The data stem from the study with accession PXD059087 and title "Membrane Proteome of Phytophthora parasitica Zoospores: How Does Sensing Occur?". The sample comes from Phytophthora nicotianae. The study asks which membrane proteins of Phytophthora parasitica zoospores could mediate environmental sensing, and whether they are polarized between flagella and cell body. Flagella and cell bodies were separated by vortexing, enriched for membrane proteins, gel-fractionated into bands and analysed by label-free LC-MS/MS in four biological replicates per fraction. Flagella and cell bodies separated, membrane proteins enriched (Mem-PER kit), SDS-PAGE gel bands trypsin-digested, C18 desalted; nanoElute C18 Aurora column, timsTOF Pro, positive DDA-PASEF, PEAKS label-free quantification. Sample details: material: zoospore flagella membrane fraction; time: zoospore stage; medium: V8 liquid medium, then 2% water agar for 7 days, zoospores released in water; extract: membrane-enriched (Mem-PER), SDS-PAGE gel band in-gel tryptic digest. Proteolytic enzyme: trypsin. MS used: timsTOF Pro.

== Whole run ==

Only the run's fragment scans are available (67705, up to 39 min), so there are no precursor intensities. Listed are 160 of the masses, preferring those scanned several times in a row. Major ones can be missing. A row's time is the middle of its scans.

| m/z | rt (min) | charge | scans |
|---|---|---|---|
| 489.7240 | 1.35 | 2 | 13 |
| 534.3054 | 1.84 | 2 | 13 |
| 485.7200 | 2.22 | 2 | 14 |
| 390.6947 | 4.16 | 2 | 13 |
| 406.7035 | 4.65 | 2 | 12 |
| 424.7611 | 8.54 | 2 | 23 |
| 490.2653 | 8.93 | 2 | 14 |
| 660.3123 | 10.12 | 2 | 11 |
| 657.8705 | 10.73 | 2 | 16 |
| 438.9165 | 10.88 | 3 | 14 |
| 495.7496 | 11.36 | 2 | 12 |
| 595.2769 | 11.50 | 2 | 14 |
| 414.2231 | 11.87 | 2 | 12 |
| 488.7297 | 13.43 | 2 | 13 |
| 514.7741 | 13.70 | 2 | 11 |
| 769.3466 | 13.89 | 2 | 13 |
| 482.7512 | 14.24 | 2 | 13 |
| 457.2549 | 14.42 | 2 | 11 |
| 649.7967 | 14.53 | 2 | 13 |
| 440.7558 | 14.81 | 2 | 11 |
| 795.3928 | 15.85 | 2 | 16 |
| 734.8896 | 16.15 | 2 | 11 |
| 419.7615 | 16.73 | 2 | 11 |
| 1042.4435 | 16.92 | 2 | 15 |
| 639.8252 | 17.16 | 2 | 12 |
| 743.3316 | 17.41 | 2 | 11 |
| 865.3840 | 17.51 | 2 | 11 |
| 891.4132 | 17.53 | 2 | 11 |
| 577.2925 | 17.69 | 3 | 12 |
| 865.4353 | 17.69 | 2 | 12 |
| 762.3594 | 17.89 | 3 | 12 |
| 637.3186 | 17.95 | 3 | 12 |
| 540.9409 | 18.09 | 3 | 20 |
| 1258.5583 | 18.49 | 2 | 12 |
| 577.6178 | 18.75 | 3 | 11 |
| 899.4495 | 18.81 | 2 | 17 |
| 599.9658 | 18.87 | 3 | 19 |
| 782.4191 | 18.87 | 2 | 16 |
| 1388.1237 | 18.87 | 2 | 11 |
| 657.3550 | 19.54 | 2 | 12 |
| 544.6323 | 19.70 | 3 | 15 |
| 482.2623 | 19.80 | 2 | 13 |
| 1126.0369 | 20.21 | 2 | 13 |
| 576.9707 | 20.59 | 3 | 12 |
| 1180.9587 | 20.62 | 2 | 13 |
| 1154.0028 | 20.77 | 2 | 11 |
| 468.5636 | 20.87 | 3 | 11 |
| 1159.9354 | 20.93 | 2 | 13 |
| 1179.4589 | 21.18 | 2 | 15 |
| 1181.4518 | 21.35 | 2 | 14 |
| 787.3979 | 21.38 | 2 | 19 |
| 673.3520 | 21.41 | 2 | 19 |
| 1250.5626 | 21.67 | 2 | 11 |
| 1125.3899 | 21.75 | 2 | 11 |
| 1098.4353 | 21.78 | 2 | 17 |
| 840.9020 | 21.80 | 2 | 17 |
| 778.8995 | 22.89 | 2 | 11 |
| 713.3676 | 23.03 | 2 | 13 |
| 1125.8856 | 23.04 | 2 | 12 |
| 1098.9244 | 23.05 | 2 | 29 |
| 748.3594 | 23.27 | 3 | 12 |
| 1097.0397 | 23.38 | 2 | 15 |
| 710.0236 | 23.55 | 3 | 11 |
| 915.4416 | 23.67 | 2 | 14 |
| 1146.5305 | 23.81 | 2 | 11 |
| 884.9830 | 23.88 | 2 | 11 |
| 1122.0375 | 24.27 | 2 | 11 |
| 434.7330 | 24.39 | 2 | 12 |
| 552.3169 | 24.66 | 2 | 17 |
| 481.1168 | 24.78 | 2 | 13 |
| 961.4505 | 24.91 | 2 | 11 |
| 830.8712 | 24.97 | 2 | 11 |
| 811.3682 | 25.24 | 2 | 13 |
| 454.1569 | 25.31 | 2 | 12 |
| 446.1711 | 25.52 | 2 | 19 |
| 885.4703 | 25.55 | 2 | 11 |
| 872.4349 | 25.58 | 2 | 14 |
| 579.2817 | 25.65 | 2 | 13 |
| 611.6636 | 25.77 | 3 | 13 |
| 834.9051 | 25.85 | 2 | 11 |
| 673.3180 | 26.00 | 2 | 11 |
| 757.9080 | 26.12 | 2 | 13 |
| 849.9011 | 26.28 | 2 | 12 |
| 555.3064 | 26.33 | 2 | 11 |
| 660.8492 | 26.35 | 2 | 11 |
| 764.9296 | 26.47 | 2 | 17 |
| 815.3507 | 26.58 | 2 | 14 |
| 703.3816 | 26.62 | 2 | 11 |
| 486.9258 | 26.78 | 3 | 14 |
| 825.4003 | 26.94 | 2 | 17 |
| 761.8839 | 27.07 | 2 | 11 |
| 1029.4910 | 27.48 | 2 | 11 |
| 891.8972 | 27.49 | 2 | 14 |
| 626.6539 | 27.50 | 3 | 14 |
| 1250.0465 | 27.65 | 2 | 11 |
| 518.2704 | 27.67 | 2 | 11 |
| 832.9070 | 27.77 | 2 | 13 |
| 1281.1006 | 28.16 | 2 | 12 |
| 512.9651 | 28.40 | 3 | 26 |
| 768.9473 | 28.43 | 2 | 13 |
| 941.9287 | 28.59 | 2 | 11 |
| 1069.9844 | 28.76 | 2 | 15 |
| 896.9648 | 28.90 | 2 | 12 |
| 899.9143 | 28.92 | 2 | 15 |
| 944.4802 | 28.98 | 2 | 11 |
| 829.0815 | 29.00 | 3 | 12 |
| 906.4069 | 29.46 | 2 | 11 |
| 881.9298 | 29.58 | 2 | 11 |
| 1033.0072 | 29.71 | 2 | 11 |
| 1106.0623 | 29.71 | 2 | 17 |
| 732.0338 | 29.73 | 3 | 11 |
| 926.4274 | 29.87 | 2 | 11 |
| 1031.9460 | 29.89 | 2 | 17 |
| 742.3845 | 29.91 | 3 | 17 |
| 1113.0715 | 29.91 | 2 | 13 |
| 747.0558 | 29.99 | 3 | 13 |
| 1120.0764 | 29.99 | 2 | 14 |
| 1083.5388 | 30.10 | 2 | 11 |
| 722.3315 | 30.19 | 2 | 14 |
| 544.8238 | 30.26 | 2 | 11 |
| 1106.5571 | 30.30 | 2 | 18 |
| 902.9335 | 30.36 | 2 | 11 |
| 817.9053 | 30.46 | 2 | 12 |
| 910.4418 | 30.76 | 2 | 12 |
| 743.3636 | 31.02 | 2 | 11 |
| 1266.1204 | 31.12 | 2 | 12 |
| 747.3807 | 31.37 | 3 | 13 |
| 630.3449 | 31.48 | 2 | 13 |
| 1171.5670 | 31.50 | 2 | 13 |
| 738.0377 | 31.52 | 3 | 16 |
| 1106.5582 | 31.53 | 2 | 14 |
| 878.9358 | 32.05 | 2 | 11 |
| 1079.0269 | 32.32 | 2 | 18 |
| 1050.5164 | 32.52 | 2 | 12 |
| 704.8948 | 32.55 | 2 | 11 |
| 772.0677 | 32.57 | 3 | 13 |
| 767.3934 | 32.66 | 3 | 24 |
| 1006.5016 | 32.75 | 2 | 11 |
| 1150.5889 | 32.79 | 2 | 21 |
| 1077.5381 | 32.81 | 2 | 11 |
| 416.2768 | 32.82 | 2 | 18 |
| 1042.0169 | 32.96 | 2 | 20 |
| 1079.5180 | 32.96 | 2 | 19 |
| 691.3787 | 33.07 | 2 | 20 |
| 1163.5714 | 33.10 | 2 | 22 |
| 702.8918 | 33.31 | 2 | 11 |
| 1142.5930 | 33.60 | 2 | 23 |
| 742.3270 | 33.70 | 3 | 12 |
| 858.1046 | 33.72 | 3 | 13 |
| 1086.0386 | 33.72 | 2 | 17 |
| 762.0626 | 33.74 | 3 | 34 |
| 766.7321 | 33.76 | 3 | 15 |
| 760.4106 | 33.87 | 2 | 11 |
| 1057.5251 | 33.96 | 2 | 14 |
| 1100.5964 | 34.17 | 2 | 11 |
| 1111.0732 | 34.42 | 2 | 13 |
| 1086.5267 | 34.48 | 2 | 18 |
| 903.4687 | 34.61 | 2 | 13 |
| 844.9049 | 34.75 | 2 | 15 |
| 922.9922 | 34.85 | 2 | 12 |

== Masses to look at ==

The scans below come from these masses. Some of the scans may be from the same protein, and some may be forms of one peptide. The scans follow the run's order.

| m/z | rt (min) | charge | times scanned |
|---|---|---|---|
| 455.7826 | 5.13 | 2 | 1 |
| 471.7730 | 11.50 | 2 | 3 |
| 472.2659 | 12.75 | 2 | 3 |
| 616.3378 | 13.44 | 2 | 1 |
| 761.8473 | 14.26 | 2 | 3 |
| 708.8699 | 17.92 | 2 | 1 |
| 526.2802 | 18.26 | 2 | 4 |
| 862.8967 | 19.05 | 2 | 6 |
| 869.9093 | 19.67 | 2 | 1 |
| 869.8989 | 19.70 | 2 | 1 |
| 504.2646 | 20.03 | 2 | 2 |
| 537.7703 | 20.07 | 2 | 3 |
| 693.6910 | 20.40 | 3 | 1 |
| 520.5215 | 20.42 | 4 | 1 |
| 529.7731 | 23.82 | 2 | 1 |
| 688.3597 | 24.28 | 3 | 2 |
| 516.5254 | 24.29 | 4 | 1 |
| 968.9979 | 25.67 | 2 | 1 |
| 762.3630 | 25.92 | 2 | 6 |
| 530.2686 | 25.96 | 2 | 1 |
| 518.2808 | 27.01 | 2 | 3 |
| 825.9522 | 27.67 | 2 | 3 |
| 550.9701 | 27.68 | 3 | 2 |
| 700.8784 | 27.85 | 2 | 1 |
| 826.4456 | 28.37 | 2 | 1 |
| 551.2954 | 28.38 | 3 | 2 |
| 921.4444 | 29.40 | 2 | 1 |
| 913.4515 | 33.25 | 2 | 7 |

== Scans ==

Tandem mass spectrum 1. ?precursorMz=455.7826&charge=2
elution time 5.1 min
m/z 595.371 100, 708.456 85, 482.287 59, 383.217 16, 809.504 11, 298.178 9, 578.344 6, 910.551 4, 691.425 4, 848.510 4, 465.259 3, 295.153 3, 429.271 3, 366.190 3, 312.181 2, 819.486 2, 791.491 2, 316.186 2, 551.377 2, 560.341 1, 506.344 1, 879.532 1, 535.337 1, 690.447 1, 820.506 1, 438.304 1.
Suggested sequence: TTIIVAHR
Match probability: 99%
Other candidates: none in contention
Source protein: ABC transporter B family member 11 (L916_11492, W2IT39)
Fragment ions: 295.153 y2-NH3, 298.178 b3-H2O, 312.181 y2, 316.186 b3, 366.190 y3-NH3, 383.217 y3, 429.271 b4, 465.259 y4-NH3, 482.287 y4, 578.344 y5-NH3, 595.371 y5, 691.425 y6-NH3, 708.456 y6, 791.491 y7-H2O, 809.504 y7, 910.551 parent

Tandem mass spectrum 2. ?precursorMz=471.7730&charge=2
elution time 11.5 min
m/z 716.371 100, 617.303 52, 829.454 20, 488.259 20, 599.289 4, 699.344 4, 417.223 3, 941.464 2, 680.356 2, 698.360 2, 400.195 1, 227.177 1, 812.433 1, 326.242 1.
Suggested sequence: LLVEAQNR
Match probability: 99%
Other candidates: none in contention
Source protein: ABC transporter B family member 11 (L916_11492, W2IT39)
Fragment ions: 227.177 b2, 326.242 b3, 400.195 y3-NH3, 417.223 y3, 488.259 y4, 599.289 y5-H2O, 617.303 y5, 698.360 y6-H2O, 699.344 y6-NH3, 716.371 y6, 812.433 y7-NH3, 829.454 y7

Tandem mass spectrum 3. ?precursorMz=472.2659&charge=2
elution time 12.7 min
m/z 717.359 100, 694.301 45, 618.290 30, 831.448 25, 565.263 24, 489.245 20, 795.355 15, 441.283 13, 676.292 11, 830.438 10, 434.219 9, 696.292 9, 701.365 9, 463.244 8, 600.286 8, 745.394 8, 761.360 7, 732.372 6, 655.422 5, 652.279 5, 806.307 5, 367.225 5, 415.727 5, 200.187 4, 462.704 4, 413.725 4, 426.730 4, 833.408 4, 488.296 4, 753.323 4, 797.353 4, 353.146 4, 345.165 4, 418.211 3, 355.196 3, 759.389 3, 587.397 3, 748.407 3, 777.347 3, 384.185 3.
Compared with scan 2, the neutral mass is about 0.99 Da heavier. Moved by the same mass: scan 2's y3 to 418.211, y4 to 489.245, y5 to 618.290, y6 to 717.359, y7 to 830.438.
Suggested sequence: LLVEAQ[+0.9840]NR
Match probability: 55%
Other candidates: LLVEAQN[+0.9840]R, probability 40%
Too few site-determining ions to place the modification firmly.
Source protein: ABC transporter B family member 11 (L916_11492, W2IT39)
Fragment ions (top candidate): 415.727 y7²⁺, 418.211 y3, 489.245 y4, 600.286 y5-H2O, 618.290 y5, 717.359 y6, 830.438 y7

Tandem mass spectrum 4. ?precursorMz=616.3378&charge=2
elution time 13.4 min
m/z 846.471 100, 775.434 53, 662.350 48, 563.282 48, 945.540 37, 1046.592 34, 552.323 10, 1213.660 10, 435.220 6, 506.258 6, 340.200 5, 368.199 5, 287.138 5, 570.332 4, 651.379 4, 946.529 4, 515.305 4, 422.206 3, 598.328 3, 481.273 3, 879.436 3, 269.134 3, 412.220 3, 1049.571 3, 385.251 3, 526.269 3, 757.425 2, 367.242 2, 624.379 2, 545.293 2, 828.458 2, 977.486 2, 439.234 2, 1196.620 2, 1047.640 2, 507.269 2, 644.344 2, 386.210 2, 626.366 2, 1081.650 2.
Suggested sequence: GQTVALVGASGSGK
Match probability: 99%
Other candidates: none in contention
Source protein: ABC transporter B family member 11 (L916_11492, W2IT39)
Fragment ions: 287.138 b3, 368.199 b4-H2O, 386.210 b4, 435.220 y5, 439.234 b5-H2O, 506.258 y6, 552.323 b6-H2O, 563.282 y7, 570.332 b6, 644.344 y8-H2O, 651.379 b7-H2O, 662.350 y8, 757.425 y9-H2O, 775.434 y9, 828.458 y10-H2O, 846.471 y10, 945.540 y11, 1046.592 y12

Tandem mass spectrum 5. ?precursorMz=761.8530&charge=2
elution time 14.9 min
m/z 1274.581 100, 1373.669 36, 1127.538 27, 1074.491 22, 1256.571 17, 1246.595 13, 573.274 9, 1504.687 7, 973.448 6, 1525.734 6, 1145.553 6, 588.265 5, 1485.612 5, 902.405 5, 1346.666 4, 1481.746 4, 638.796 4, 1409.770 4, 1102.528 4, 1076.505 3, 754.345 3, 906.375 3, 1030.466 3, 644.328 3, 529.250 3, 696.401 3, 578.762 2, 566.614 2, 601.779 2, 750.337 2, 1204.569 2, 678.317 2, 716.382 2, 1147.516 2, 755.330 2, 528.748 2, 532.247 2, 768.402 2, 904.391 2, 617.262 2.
Suggested sequence: VASEEKEEATAEVM
Match probability: 99%
Other candidates: none in contention
Source protein: ABC transporter B family member 11 (L916_11492, W2IT39)
Fragment ions: 528.748 b10-H2O²⁺, 532.247 y5-H2O, 573.274 b11²⁺, 644.328 b6, 678.317 b13-H2O²⁺, 750.337 y7, 902.405 b8, 973.448 b9, 1074.491 b10, 1127.538 b11-H2O, 1145.553 b11, 1256.571 b12-H2O, 1274.581 b12, 1373.669 b13

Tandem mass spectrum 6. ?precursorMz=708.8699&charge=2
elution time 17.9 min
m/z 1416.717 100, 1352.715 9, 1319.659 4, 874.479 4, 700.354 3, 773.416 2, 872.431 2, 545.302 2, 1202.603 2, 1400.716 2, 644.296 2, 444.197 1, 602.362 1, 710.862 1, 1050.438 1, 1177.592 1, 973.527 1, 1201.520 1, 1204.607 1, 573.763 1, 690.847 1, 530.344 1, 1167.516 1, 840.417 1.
Suggested sequence: PAAGM[+15.9949]VTLDGNNLK
Match probability: 85%
Other candidates: none in contention
Source protein: ABC transporter B family member 11 (L916_11492, W2IT39)
Fragment ions: 444.197 b5, 545.302 y5, 644.296 b7, 700.354 parent-NH3²⁺, 773.416 y7, 872.431 b9, 874.479 y8, 973.527 y9, 1177.592 y11, 1319.659 y13, 1416.717 parent

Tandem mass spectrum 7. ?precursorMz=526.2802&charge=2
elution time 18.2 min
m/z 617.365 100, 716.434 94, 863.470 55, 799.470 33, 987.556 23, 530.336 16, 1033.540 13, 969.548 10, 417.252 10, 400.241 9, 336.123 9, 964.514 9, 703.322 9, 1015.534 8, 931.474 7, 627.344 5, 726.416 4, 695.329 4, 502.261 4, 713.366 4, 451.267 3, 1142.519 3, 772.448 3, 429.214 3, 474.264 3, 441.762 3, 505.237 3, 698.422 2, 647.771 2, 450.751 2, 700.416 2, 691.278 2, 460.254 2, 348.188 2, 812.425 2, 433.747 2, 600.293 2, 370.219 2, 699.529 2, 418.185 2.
Suggested sequence: STM[+15.9949]VSLLER
Match probability: 99%
Other candidates: none in contention
Source protein: ABC transporter B family member 11 (L916_11492, W2IT39)
Fragment ions: 336.123 b3, 417.252 y3, 530.336 y4, 617.365 y5, 698.422 y6-H2O, 716.434 y6, 799.470 y7-CH4SO, 863.470 y7, 964.514 y8

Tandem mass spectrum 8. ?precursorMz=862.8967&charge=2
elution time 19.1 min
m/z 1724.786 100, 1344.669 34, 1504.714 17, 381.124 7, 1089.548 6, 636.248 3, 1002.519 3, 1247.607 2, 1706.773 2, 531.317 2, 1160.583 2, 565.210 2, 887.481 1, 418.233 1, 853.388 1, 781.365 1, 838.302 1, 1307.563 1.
Suggested sequence: YGC[+57.0215]PSASDEQVIEAAK
Match probability: 99%
Other candidates: none in contention
Source protein: ABC transporter B family member 11 (L916_11492, W2IT39)
Fragment ions: 381.124 b3, 418.233 y4, 531.317 y5, 565.210 b5, 636.248 b6, 781.365 y15²⁺, 838.302 b8, 887.481 y8, 1002.519 y9, 1089.548 y10, 1160.583 y11, 1247.607 y12, 1307.563 b12, 1344.669 y13, 1504.714 y14, 1724.786 parent

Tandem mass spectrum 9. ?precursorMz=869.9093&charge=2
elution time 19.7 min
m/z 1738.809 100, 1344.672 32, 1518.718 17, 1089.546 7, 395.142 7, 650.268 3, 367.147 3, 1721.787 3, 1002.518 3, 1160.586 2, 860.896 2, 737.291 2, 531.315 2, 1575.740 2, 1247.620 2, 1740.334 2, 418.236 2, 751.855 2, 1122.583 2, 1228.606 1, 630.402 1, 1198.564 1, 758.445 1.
Relative to scan 8, the neutral mass is about 14.03 Da heavier. The peaks in common include scan 8's y4, y5, y9, y10, y11, y12 and y13. Shifted by that mass: that scan's b3 to 395.142, b6 to 650.268, y14 to 1518.718.
Suggested sequence: YGC[+71.0371]PSASDEQVIEAAK
Match probability: 90%
Other candidates: none in contention
Source protein: ABC transporter B family member 11 (L916_11492, W2IT39)
Fragment ions: 367.147 a3, 395.142 b3, 418.236 y4, 531.315 y5, 650.268 b6, 737.291 b7, 758.445 y7, 860.896 parent-H2O²⁺, 1002.518 y9, 1089.546 y10, 1160.586 y11, 1247.620 y12, 1344.672 y13, 1518.718 y14, 1575.740 y15, 1738.809 parent

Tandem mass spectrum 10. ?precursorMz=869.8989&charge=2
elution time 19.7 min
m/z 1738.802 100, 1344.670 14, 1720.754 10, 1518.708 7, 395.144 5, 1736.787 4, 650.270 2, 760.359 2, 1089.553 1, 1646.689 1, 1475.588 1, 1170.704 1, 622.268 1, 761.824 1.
Suggested sequence: YGC[+71.0371]PSASDEQVIEAAK
Match probability: 40%
Other candidates: none in contention
Source protein: ABC transporter B family member 11 (L916_11492, W2IT39), if the peptide is right
Fragment ions: 395.144 b3, 622.268 a6, 650.270 b6, 1089.553 y10, 1344.670 y13, 1518.708 y14, 1738.802 parent

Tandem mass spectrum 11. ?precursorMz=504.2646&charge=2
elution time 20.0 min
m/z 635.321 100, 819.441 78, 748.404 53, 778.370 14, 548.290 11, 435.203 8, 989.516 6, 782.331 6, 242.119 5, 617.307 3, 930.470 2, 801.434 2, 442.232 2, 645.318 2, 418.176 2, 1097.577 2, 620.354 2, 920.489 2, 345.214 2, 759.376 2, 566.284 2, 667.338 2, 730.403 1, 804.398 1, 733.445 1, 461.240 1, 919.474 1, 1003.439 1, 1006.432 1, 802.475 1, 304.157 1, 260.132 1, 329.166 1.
Suggested sequence: STAISLMER
Match probability: 99%
Other candidates: none in contention
Source protein: ABC transporter B family member 11 (L916_11492, W2IT39)
Fragment ions: 418.176 y3-NH3, 435.203 y3, 442.232 b5-H2O, 548.290 y4, 617.307 y5-H2O, 635.321 y5, 748.404 y6, 801.434 y7-H2O, 819.441 y7, 920.489 y8

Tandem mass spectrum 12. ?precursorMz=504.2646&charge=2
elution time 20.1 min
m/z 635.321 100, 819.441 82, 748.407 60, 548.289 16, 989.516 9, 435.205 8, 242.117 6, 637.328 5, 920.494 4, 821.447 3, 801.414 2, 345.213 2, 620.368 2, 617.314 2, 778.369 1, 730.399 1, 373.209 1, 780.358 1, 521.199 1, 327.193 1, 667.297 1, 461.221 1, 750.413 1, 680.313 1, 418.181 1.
The same precursor as scan 11 and at about the same time. Shared peaks include that scan's y3, y4, y5, y6, y7 and y8.
Suggested sequence: STAISLMER
Match probability: 99%
Other candidates: none in contention
Source protein: ABC transporter B family member 11 (L916_11492, W2IT39)
Fragment ions: 242.117 b3-H2O, 345.213 a4, 373.209 b4, 418.181 y3-NH3, 435.205 y3, 548.289 y4, 617.314 y5-H2O, 635.321 y5, 730.399 y6-H2O, 748.407 y6, 819.441 y7, 920.494 y8

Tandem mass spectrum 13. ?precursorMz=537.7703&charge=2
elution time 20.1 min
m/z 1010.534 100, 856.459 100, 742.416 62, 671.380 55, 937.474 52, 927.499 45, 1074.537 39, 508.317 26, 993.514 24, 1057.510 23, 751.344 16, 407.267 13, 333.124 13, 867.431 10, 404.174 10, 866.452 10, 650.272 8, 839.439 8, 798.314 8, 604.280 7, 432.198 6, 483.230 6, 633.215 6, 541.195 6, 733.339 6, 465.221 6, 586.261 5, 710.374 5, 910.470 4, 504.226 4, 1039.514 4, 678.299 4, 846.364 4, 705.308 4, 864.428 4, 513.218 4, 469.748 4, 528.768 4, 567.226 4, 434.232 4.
Suggested sequence: M[+15.9949]ANAYTFIK
Match probability: 99%
Other candidates: none in contention
Source protein: ABC transporter B family member 11 (L916_11492, W2IT39)
Fragment ions: 333.124 b3, 407.267 y3, 508.317 y4, 528.768 parent-H2O²⁺, 567.226 b5, 671.380 y5, 742.416 y6, 751.344 b7-CH4SO, 798.314 b7-NH3, 839.439 y7-NH3, 856.459 y7, 864.428 b8-CH4SO, 910.470 y8-NH3, 927.499 y8, 1074.537 parent

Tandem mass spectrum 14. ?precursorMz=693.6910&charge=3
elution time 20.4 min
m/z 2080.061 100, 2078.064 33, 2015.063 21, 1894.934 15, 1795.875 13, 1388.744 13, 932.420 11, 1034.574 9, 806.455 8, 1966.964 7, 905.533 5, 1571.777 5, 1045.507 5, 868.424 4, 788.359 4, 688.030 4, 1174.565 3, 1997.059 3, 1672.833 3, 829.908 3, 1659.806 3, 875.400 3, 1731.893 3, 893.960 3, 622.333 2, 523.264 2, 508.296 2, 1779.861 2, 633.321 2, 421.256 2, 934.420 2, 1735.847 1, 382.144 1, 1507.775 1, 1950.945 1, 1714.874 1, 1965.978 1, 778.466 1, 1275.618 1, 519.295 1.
Suggested sequence: IAVHSGGAIVEIGSHDELM[+15.9949]K
Match probability: 99%
Other candidates: none in contention
Source protein: ABC transporter B family member 11 (L916_11492, W2IT39)
Fragment ions: 421.256 b4, 508.296 b5, 622.333 b7, 788.359 y6, 806.455 b9, 829.908 y16²⁺, 868.424 y8-CH4SO, 875.400 y7, 905.533 b10, 932.420 y8, 1034.574 b11, 1045.507 y9, 1507.775 y15-CH4SO, 1571.777 y15, 1672.833 b17, 1795.875 y17, 1894.934 y18, 1965.978 y19

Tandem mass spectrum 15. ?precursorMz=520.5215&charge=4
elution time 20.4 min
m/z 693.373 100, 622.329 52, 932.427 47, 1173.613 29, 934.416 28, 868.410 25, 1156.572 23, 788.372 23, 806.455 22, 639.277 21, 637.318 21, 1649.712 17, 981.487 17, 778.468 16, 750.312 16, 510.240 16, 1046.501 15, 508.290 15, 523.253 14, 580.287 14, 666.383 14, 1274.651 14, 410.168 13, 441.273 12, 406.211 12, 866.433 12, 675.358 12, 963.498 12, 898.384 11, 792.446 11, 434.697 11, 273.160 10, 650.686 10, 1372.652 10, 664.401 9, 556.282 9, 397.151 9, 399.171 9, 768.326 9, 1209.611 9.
Same neutral mass as scan 14, at another charge and at about the same time. Recurring here: that scan's b5, b7, b9, y6 and y8.
Suggested sequence: IAVHSGGAIVEIGSHDELM[+15.9949]K
Match probability: 90%
Other candidates: none in contention
Source protein: ABC transporter B family member 11 (L916_11492, W2IT39)
Fragment ions: 397.151 int. GSHD, 508.290 b5, 523.253 y9²⁺, 622.329 b7, 637.318 y11²⁺, 675.358 b8-H2O, 693.373 b8, 788.372 y6, 806.455 b9, 932.427 y8, 1209.611 y11-CH4SO

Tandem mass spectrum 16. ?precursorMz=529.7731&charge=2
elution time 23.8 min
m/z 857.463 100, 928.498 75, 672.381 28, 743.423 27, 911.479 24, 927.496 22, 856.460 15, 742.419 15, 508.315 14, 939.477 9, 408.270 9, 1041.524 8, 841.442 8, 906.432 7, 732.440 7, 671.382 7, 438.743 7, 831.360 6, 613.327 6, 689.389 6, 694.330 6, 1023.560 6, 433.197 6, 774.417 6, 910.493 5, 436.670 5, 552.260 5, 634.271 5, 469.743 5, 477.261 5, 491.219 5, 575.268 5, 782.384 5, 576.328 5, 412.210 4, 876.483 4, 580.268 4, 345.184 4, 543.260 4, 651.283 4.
Compared with scan 13, this peptide measures about 15.99 Da lighter. Recurring here: scan 13's y4, y5, y6, y7 and y8.
Suggested sequence: MANAYTFIK
Match probability: 99%
Other candidates: none in contention
Source protein: ABC transporter B family member 11 (L916_11492, W2IT39)
Fragment ions: 508.315 y4, 634.271 b6-H2O, 671.382 y5, 742.419 y6, 856.460 y7, 927.496 y8

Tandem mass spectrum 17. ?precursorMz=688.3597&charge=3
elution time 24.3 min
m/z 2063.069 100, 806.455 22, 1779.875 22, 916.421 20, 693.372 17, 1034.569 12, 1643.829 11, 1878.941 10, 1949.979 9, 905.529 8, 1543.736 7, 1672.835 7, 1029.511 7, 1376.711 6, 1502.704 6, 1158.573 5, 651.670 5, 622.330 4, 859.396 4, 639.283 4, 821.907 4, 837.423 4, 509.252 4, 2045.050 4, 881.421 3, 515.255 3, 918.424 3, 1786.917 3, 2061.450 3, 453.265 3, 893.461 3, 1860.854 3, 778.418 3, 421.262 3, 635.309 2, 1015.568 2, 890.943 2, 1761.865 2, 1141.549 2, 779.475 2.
Relative to scan 14, this peptide measures about 15.99 Da lighter. Shared peaks include scan 14's b4, b7, b9, b10, b11 and b17. Shifted by that mass, divided by the ion's charge: that scan's y7 to 859.396, y8 to 916.421, y9 to 1029.511, y16²⁺ to 821.907, y17 to 1779.875.
Suggested sequence: IAVHSGGAIVEIGSHDELMK
Match probability: 99%
Other candidates: none in contention
Source protein: ABC transporter B family member 11 (L916_11492, W2IT39)
Fragment ions: 421.262 b4, 453.265 b10²⁺, 515.255 y9²⁺, 622.330 b7, 635.309 y5, 693.372 b8, 806.455 b9, 821.907 y16²⁺, 859.396 y7, 893.461 b18²⁺, 905.529 b10, 916.421 y8, 1029.511 y9, 1034.569 b11, 1672.835 b17, 1761.865 y17-H2O, 1779.875 y17, 1878.941 y18, 1949.979 y19, 2063.069 parent

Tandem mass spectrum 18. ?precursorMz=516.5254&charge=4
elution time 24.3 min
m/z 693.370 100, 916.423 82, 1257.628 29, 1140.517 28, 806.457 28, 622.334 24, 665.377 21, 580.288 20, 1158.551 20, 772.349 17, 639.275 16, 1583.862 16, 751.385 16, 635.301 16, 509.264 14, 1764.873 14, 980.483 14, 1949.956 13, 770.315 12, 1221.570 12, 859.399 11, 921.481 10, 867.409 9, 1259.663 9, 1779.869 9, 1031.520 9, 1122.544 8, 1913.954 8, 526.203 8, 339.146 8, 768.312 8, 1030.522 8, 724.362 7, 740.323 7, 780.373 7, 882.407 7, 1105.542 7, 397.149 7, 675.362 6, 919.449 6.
Same neutral mass as scan 17, at another charge and at about the same time. Shared peaks include scan 17's b7, b8, b9, y5, y7, y8, y17 and y19.
Suggested sequence: IAVHSGGAIVEIGSHDELMK
Match probability: 90%
Other candidates: none in contention
Source protein: ABC transporter B family member 11 (L916_11492, W2IT39)
Fragment ions: 397.149 int. GSHD, 622.334 b7, 635.301 y5, 665.377 a8, 675.362 b8-H2O, 693.370 b8, 806.457 b9, 859.399 y7, 916.423 y8, 1158.551 y10, 1257.628 y11, 1779.869 y17, 1949.956 y19

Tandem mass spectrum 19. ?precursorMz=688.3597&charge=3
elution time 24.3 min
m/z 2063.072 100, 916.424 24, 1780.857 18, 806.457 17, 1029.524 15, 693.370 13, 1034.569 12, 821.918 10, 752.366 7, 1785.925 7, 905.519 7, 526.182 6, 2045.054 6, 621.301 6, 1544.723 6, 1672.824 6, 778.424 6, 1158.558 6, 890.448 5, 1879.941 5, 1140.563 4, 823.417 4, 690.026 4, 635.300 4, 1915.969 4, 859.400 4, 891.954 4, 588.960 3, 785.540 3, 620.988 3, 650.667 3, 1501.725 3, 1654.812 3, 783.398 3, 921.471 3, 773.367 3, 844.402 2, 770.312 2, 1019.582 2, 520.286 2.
The same precursor as scan 17 and at about the same time. The peaks in common include that scan's b10, b11, b17, y5, y7, y8, y9 and y16²⁺.
Suggested sequence: IAVHSGGAIVEIGSHDELMK
Match probability: 99%
Other candidates: none in contention
Source protein: ABC transporter B family member 11 (L916_11492, W2IT39)
Fragment ions: 520.286 y4, 635.300 y5, 650.667 y19³⁺, 693.370 b8, 806.457 b9, 821.918 y16²⁺, 859.400 y7, 890.448 y17²⁺, 905.519 b10, 916.424 y8, 1029.524 y9, 1034.569 b11, 1140.563 y10-H2O, 1158.558 y10, 1654.812 b17-H2O, 1672.824 b17, 1785.925 b18, 2063.072 parent

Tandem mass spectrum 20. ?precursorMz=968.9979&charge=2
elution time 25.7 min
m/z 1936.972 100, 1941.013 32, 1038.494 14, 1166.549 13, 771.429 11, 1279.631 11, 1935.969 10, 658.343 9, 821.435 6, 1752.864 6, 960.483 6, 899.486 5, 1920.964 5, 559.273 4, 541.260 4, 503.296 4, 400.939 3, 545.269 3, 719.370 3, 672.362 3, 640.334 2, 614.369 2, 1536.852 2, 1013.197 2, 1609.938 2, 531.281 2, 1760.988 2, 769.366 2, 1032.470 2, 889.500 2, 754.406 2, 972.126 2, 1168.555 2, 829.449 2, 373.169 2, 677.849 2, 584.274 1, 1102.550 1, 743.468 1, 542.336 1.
Suggested sequence: LATDSAVLQAM[+15.9949]TSETLNR
Match probability: 90%
Other candidates: none in contention
Source protein: ABC transporter B family member 11 (L916_11492, W2IT39)
Fragment ions: 503.296 y4, 531.281 a6, 541.260 b6-H2O, 559.273 b6, 640.334 b7-H2O, 658.343 b7, 719.370 y6, 771.429 b8, 899.486 b9, 960.483 parent-NH3²⁺, 1038.494 y9, 1102.550 y10-CH4SO, 1166.549 y10, 1279.631 y11, 1752.864 y16, 1936.972 parent

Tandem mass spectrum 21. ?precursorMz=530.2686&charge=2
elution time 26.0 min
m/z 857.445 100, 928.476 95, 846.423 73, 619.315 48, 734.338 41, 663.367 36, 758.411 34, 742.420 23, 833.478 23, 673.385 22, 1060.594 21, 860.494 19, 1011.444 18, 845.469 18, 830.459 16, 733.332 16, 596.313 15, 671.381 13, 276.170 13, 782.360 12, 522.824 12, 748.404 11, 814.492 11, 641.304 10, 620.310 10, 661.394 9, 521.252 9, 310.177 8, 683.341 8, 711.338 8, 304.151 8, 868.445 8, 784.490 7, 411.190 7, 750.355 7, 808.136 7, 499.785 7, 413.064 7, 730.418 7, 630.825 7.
Relative to scan 16, the neutral mass is about 0.99 Da heavier. The peaks in common include scan 16's y5 and y6. Moved by the same mass: scan 16's y7 to 857.445, y8 to 928.476.
Suggested sequence: MAN[+0.9840]AYTFIK
Match probability: 98%
Other candidates: none in contention
Source protein: ABC transporter B family member 11 (L916_11492, W2IT39)
Fragment ions: 521.252 parent-H2O²⁺, 671.381 y5, 742.420 y6, 857.445 y7, 928.476 y8

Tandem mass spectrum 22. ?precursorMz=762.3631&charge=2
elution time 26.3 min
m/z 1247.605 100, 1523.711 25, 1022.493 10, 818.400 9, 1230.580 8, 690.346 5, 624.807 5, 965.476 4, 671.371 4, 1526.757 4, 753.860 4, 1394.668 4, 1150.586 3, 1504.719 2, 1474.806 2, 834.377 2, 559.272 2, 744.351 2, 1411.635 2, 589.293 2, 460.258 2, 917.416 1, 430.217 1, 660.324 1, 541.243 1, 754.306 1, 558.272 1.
Suggested sequence: EFPQGFQTEVGER
Match probability: 99%
Other candidates: none in contention
Source protein: ABC transporter B family member 11 (L916_11492, W2IT39)
Fragment ions: 460.258 y4, 541.243 b5-H2O, 558.272 int. PQGFQ, 589.293 y5, 690.346 y6, 753.860 parent-NH3²⁺, 818.400 y7, 834.377 b7, 917.416 b8-H2O, 965.476 y8, 1022.493 y9, 1230.580 y11-NH3, 1247.605 y11, 1394.668 y12, 1523.711 parent

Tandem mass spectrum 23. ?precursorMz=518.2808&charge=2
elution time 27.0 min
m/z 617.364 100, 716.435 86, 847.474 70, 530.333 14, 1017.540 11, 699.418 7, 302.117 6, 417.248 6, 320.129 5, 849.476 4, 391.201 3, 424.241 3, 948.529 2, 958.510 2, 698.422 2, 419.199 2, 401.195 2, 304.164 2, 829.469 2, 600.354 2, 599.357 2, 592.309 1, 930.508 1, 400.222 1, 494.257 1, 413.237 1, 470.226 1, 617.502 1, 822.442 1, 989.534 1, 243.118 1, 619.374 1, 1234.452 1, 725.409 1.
Compared with scan 7, this peptide measures about 16.00 Da lighter. Shared peaks include that scan's y3, y4, y5 and y6. Shifted by that mass: scan 7's b3 to 320.129, y7 to 847.474, y8 to 948.529.
Suggested sequence: STMVSLLER
Match probability: 99%
Other candidates: none in contention
Source protein: ABC transporter B family member 11 (L916_11492, W2IT39)
Fragment ions: 302.117 b3-H2O, 304.164 y2, 320.129 b3, 391.201 a4, 400.222 y3-NH3, 417.248 y3, 419.199 b4, 424.241 y7²⁺, 530.333 y4, 599.357 y5-H2O, 617.364 y5, 698.422 y6-H2O, 716.435 y6, 829.469 y7-H2O, 847.474 y7, 930.508 y8-H2O, 948.529 y8

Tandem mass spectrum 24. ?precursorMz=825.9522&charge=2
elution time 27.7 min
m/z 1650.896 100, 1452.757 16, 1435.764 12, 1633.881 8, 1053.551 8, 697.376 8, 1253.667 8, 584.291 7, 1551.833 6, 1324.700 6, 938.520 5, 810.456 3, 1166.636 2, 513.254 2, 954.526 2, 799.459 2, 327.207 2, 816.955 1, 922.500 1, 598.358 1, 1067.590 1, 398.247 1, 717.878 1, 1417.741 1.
Suggested sequence: VVQASLDQLLANSHR
Match probability: 99%
Other candidates: none in contention
Source protein: ABC transporter B family member 11 (L916_11492, W2IT39)
Fragment ions: 327.207 b3, 398.247 b4, 513.254 y4, 584.291 y5, 598.358 b6, 697.376 y6, 717.878 y13-H2O²⁺, 810.456 y7, 816.955 parent-H2O²⁺, 938.520 y8, 954.526 b9, 1053.551 y9, 1166.636 y10, 1253.667 y11, 1324.700 y12, 1452.757 y13, 1551.833 y14, 1650.896 parent

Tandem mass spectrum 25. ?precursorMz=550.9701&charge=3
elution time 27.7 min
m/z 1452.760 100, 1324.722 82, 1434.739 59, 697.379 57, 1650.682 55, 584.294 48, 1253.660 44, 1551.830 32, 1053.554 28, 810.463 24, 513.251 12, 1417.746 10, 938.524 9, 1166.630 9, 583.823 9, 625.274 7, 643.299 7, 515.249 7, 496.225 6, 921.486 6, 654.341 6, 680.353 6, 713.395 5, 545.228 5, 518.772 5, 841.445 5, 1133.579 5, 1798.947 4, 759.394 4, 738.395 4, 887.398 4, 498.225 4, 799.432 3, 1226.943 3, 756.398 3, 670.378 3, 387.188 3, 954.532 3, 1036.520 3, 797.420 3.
The same neutral mass as scan 24, in a different charge state and at about the same time. Shared peaks include that scan's y7, y8, y9, y10, y11, y12, y13 and y14.
Suggested sequence: VVQASLDQLLANSHR
Match probability: 99%
Other candidates: none in contention
Source protein: ABC transporter B family member 11 (L916_11492, W2IT39)
Fragment ions: 387.188 int. ASLD, 496.225 y4-NH3, 513.251 y4, 518.772 y9-NH3²⁺, 583.823 y10²⁺, 584.294 y5, 654.341 y12-NH3²⁺, 680.353 y6-NH3, 697.379 y6, 713.395 b7, 810.463 y7, 841.445 b8, 921.486 y8-NH3, 938.524 y8, 954.532 b9, 1036.520 y9-NH3, 1053.554 y9, 1166.630 y10, 1253.660 y11, 1324.722 y12, 1434.739 y13-H2O, 1452.760 y13, 1551.830 y14

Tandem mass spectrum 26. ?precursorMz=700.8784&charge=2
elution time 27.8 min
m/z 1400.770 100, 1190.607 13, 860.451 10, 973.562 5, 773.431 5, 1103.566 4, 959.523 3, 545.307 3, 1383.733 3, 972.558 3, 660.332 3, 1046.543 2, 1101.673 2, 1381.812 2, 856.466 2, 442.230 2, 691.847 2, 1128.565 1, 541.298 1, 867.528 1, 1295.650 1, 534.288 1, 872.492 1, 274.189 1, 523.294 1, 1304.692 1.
Suggested sequence: PLSGSVSIDGVDVR
Match probability: 99%
Other candidates: none in contention
Source protein: ABC transporter B family member 11 (L916_11492, W2IT39)
Fragment ions: 274.189 y2, 442.230 b5, 523.294 b6-H2O, 541.298 b6, 545.307 y5, 660.332 y6, 860.451 y8, 959.523 y9, 1046.543 y10, 1103.566 y11, 1190.607 y12

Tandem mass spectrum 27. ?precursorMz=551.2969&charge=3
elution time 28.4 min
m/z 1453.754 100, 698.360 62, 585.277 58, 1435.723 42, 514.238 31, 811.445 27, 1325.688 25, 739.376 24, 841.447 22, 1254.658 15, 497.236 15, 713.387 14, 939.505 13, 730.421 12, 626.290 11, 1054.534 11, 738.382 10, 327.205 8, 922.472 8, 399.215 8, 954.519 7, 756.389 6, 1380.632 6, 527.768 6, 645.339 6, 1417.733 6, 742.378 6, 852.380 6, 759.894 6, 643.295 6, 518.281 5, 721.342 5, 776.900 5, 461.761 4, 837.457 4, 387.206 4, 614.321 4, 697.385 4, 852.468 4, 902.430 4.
Compared with scan 24, this peptide measures about 0.98 Da heavier. The peaks in common include that scan's b3 and b9. Moved by the same mass: that scan's y4 to 514.238, y5 to 585.277, y6 to 698.360, y7 to 811.445, y8 to 939.505.
Suggested sequence: VVQASLDQLLAN[+0.9840]SHR
Match probability: 98%
Other candidates: none in contention
Source protein: ABC transporter B family member 11 (L916_11492, W2IT39)
Fragment ions: 327.205 b3, 399.215 y3, 514.238 y4, 527.768 y9²⁺, 585.277 y5, 698.360 y6, 713.387 b7, 776.900 y14²⁺, 811.445 y7, 841.447 b8, 922.472 y8-NH3, 939.505 y8, 954.519 b9, 1054.534 y9, 1254.658 y11, 1325.688 y12, 1435.723 y13-H2O, 1453.754 y13

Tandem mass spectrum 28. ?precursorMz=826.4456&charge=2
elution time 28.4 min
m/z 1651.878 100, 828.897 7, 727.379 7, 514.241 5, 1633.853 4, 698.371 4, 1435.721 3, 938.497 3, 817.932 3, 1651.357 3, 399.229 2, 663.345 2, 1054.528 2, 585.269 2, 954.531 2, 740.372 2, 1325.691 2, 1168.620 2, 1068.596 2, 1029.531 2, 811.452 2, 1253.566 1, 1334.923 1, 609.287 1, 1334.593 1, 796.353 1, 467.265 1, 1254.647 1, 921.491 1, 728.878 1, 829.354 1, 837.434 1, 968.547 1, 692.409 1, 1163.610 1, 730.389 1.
The same neutral mass as scan 27, at another charge and at about the same time. The peaks in common include that scan's b9, y4, y5, y6, y7, y9, y11 and y12.
Suggested sequence: VVQASLDQLLAN[+0.9840]SHR
Match probability: 95%
Other candidates: none in contention
Source protein: ABC transporter B family member 11 (L916_11492, W2IT39)
Fragment ions: 467.265 b5-H2O, 514.241 y4, 585.269 y5, 663.345 y12²⁺, 698.371 y6, 727.379 y13²⁺, 730.389 b14-H2O²⁺, 811.452 y7, 817.932 parent-NH3²⁺, 921.491 y8-H2O, 954.531 b9, 1054.528 y9, 1254.647 y11, 1325.691 y12, 1435.721 y13-H2O, 1651.878 parent

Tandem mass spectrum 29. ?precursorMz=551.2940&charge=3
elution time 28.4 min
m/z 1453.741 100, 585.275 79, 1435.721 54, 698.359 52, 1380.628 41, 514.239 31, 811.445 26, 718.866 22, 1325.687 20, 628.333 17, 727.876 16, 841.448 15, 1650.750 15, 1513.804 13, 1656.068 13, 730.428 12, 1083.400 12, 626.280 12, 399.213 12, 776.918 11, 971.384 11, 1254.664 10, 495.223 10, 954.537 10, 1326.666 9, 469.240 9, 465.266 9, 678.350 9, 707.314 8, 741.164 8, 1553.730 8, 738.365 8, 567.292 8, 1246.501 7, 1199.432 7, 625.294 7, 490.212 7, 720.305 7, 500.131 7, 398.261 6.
The same precursor as scan 27 and at about the same time. Shared peaks include that scan's y4, y5, y6, y7, y11, y12, y13 and y14²⁺.
Suggested sequence: VVQASLDQLLAN[+0.9840]SHR
Match probability: 90%
Other candidates: none in contention
Source protein: ABC transporter B family member 11 (L916_11492, W2IT39)
Fragment ions: 399.213 y3, 514.239 y4, 585.275 y5, 698.359 y6, 718.866 y13-NH3²⁺, 776.918 y14²⁺, 811.445 y7, 841.448 b8, 954.537 b9, 1254.664 y11, 1325.687 y12, 1435.721 y13-H2O, 1453.741 y13

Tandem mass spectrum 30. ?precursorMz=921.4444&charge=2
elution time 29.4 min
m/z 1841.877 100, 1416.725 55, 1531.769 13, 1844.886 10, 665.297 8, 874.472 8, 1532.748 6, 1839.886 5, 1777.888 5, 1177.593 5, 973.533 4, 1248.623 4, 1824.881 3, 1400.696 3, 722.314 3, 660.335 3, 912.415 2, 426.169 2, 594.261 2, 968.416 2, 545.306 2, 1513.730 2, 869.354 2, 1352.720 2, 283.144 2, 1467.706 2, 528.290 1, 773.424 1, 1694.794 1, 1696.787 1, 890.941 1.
Against scan 6, the neutral mass is about 425.15 Da heavier. Recurring here: scan 6's y5, y7, y8, y9 and y11. Shifted by that mass: that scan's b5 to 869.354 (b8 here).
Suggested sequence: FYDPAAGM[+15.9949]VTLDGNNLK
Match probability: 99%
Other candidates: none in contention
Source protein: ABC transporter B family member 11 (L916_11492, W2IT39)
Fragment ions: 283.144 a2, 426.169 b3, 528.290 y5-NH3, 545.306 y5, 594.261 b5, 660.335 y6, 665.297 b6, 722.314 b7, 773.424 y7, 869.354 b8, 874.472 y8, 968.416 b9, 973.533 y9, 1177.593 y11, 1248.623 y12, 1352.720 y14-CH4SO, 1416.725 y14, 1513.730 y15-H2O, 1531.769 y15, 1694.794 y16, 1841.877 parent

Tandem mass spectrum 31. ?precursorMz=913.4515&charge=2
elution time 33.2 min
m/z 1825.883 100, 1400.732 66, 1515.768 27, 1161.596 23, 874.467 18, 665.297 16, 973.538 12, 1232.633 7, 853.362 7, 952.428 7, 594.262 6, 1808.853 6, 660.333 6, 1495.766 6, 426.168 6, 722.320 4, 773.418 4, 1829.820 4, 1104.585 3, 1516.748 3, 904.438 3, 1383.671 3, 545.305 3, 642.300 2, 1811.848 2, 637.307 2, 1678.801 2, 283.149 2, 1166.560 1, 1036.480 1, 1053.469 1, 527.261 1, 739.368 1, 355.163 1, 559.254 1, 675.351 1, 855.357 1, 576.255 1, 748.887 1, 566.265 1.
Against scan 30, this peptide measures about 15.99 Da lighter. Recurring here: scan 30's b5, b6, b7, y5, y6, y7, y8 and y9. Moved by the same mass: scan 30's b8 to 853.362, b9 to 952.428, y11 to 1161.596, y12 to 1232.633, y14 to 1400.732.
Suggested sequence: FYDPAAGMVTLDGNNLK
Match probability: 99%
Other candidates: none in contention
Source protein: ABC transporter B family member 11 (L916_11492, W2IT39)
Fragment ions: 283.149 a2, 355.163 int. DPAA, 426.168 b3, 545.305 y5, 566.265 a5, 576.255 b5-H2O, 594.262 b5, 660.333 y6, 665.297 b6, 722.320 b7, 773.418 y7, 853.362 b8, 874.467 y8, 904.438 parent-H2O²⁺, 952.428 b9, 973.538 y9, 1053.469 b10, 1104.585 y10, 1161.596 y11, 1166.560 b11, 1232.633 y12, 1400.732 y14, 1515.768 y15, 1678.801 y16, 1825.883 parent

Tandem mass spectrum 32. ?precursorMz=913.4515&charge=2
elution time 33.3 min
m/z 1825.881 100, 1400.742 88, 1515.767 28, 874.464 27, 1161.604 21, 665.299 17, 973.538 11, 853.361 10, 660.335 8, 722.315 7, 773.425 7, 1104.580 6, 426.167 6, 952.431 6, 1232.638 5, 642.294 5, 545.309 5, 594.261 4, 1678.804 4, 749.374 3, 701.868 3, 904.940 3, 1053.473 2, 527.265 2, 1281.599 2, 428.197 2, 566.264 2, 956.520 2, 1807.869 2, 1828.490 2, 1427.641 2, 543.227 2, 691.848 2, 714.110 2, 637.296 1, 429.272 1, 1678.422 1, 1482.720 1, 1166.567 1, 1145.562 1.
The same precursor as scan 31 and at about the same time. Shared peaks include scan 31's y8, y9, y10, y11, y12, y14, y15 and y16.
Suggested sequence: FYDPAAGMVTLDGNNLK
Match probability: 99%
Other candidates: none in contention
Source protein: ABC transporter B family member 11 (L916_11492, W2IT39)
Fragment ions: 426.167 b3, 428.197 int. PAAGM, 527.265 int. PAAGMV, 545.309 y5, 566.264 a5, 594.261 b5, 660.335 y6, 665.299 b6, 722.315 b7, 749.374 y15-H2O²⁺, 773.425 y7, 853.361 b8, 874.464 y8, 904.940 parent-NH3²⁺, 952.431 b9, 956.520 y9-NH3, 973.538 y9, 1053.473 b10, 1104.580 y10, 1161.604 y11, 1166.567 b11, 1232.638 y12, 1281.599 b12, 1400.742 y14, 1515.767 y15, 1678.804 y16

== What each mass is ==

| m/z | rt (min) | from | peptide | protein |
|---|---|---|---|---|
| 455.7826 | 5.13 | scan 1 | TTIIVAHR | ABC transporter B family member 11 (W2IT39) |
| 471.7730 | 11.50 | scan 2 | LLVEAQNR | ABC transporter B family member 11 (W2IT39) |
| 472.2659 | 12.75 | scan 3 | LLVEAQ[+0.9840]NR (site uncertain) | ABC transporter B family member 11 (W2IT39) |
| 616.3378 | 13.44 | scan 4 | GQTVALVGASGSGK | ABC transporter B family member 11 (W2IT39) |
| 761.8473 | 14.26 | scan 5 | VASEEKEEATAEVM | ABC transporter B family member 11 (W2IT39) |
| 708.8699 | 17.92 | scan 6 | PAAGM[+15.9949]VTLDGNNLK | ABC transporter B family member 11 (W2IT39) |
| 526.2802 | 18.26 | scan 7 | STM[+15.9949]VSLLER | ABC transporter B family member 11 (W2IT39) |
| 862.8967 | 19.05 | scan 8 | YGC[+57.0215]PSASDEQVIEAAK | ABC transporter B family member 11 (W2IT39) |
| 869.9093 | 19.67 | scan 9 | YGC[+71.0371]PSASDEQVIEAAK | ABC transporter B family member 11 (W2IT39) |
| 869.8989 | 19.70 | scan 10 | YGC[+71.0371]PSASDEQVIEAAK (only a guess) | ABC transporter B family member 11 (W2IT39), if the peptide is right |
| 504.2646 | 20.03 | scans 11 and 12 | STAISLMER | ABC transporter B family member 11 (W2IT39) |
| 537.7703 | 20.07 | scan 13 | M[+15.9949]ANAYTFIK | ABC transporter B family member 11 (W2IT39) |
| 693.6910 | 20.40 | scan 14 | IAVHSGGAIVEIGSHDELM[+15.9949]K | ABC transporter B family member 11 (W2IT39) |
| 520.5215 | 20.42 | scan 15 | IAVHSGGAIVEIGSHDELM[+15.9949]K | ABC transporter B family member 11 (W2IT39) |
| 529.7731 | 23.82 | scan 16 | MANAYTFIK | ABC transporter B family member 11 (W2IT39) |
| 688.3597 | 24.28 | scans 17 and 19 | IAVHSGGAIVEIGSHDELMK | ABC transporter B family member 11 (W2IT39) |
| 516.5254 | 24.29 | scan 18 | IAVHSGGAIVEIGSHDELMK | ABC transporter B family member 11 (W2IT39) |
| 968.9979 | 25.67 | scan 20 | LATDSAVLQAM[+15.9949]TSETLNR | ABC transporter B family member 11 (W2IT39) |
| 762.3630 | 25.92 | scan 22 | EFPQGFQTEVGER | ABC transporter B family member 11 (W2IT39) |
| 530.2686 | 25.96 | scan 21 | MAN[+0.9840]AYTFIK | ABC transporter B family member 11 (W2IT39) |
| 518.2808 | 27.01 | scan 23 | STMVSLLER | ABC transporter B family member 11 (W2IT39) |
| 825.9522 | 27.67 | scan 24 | VVQASLDQLLANSHR | ABC transporter B family member 11 (W2IT39) |
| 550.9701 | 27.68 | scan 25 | VVQASLDQLLANSHR | ABC transporter B family member 11 (W2IT39) |
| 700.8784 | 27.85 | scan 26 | PLSGSVSIDGVDVR | ABC transporter B family member 11 (W2IT39) |
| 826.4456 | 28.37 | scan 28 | VVQASLDQLLAN[+0.9840]SHR | ABC transporter B family member 11 (W2IT39) |
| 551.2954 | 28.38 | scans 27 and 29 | VVQASLDQLLAN[+0.9840]SHR | ABC transporter B family member 11 (W2IT39) |
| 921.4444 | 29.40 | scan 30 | FYDPAAGM[+15.9949]VTLDGNNLK | ABC transporter B family member 11 (W2IT39) |
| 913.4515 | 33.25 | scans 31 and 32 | FYDPAAGMVTLDGNNLK | ABC transporter B family member 11 (W2IT39) |

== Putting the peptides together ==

- Scans 1, 2, 3, 4, 5, 6, 7, 8, 9, 11, 12, 13, 14, 15, 16, 17, 18, 19, 20, 21, 22, 23, 24, 25, 26, 27, 28, 29, 30, 31 and 32: 15 peptides of ABC transporter B family member 11 (L916_11492, W2IT39). These scans cover residues 439-447, 451-464, 495-532, 573-595, 605-624, 632-653, 827-844 and 1074-1113 of its 1290 residues. Scan 10 may belong here too.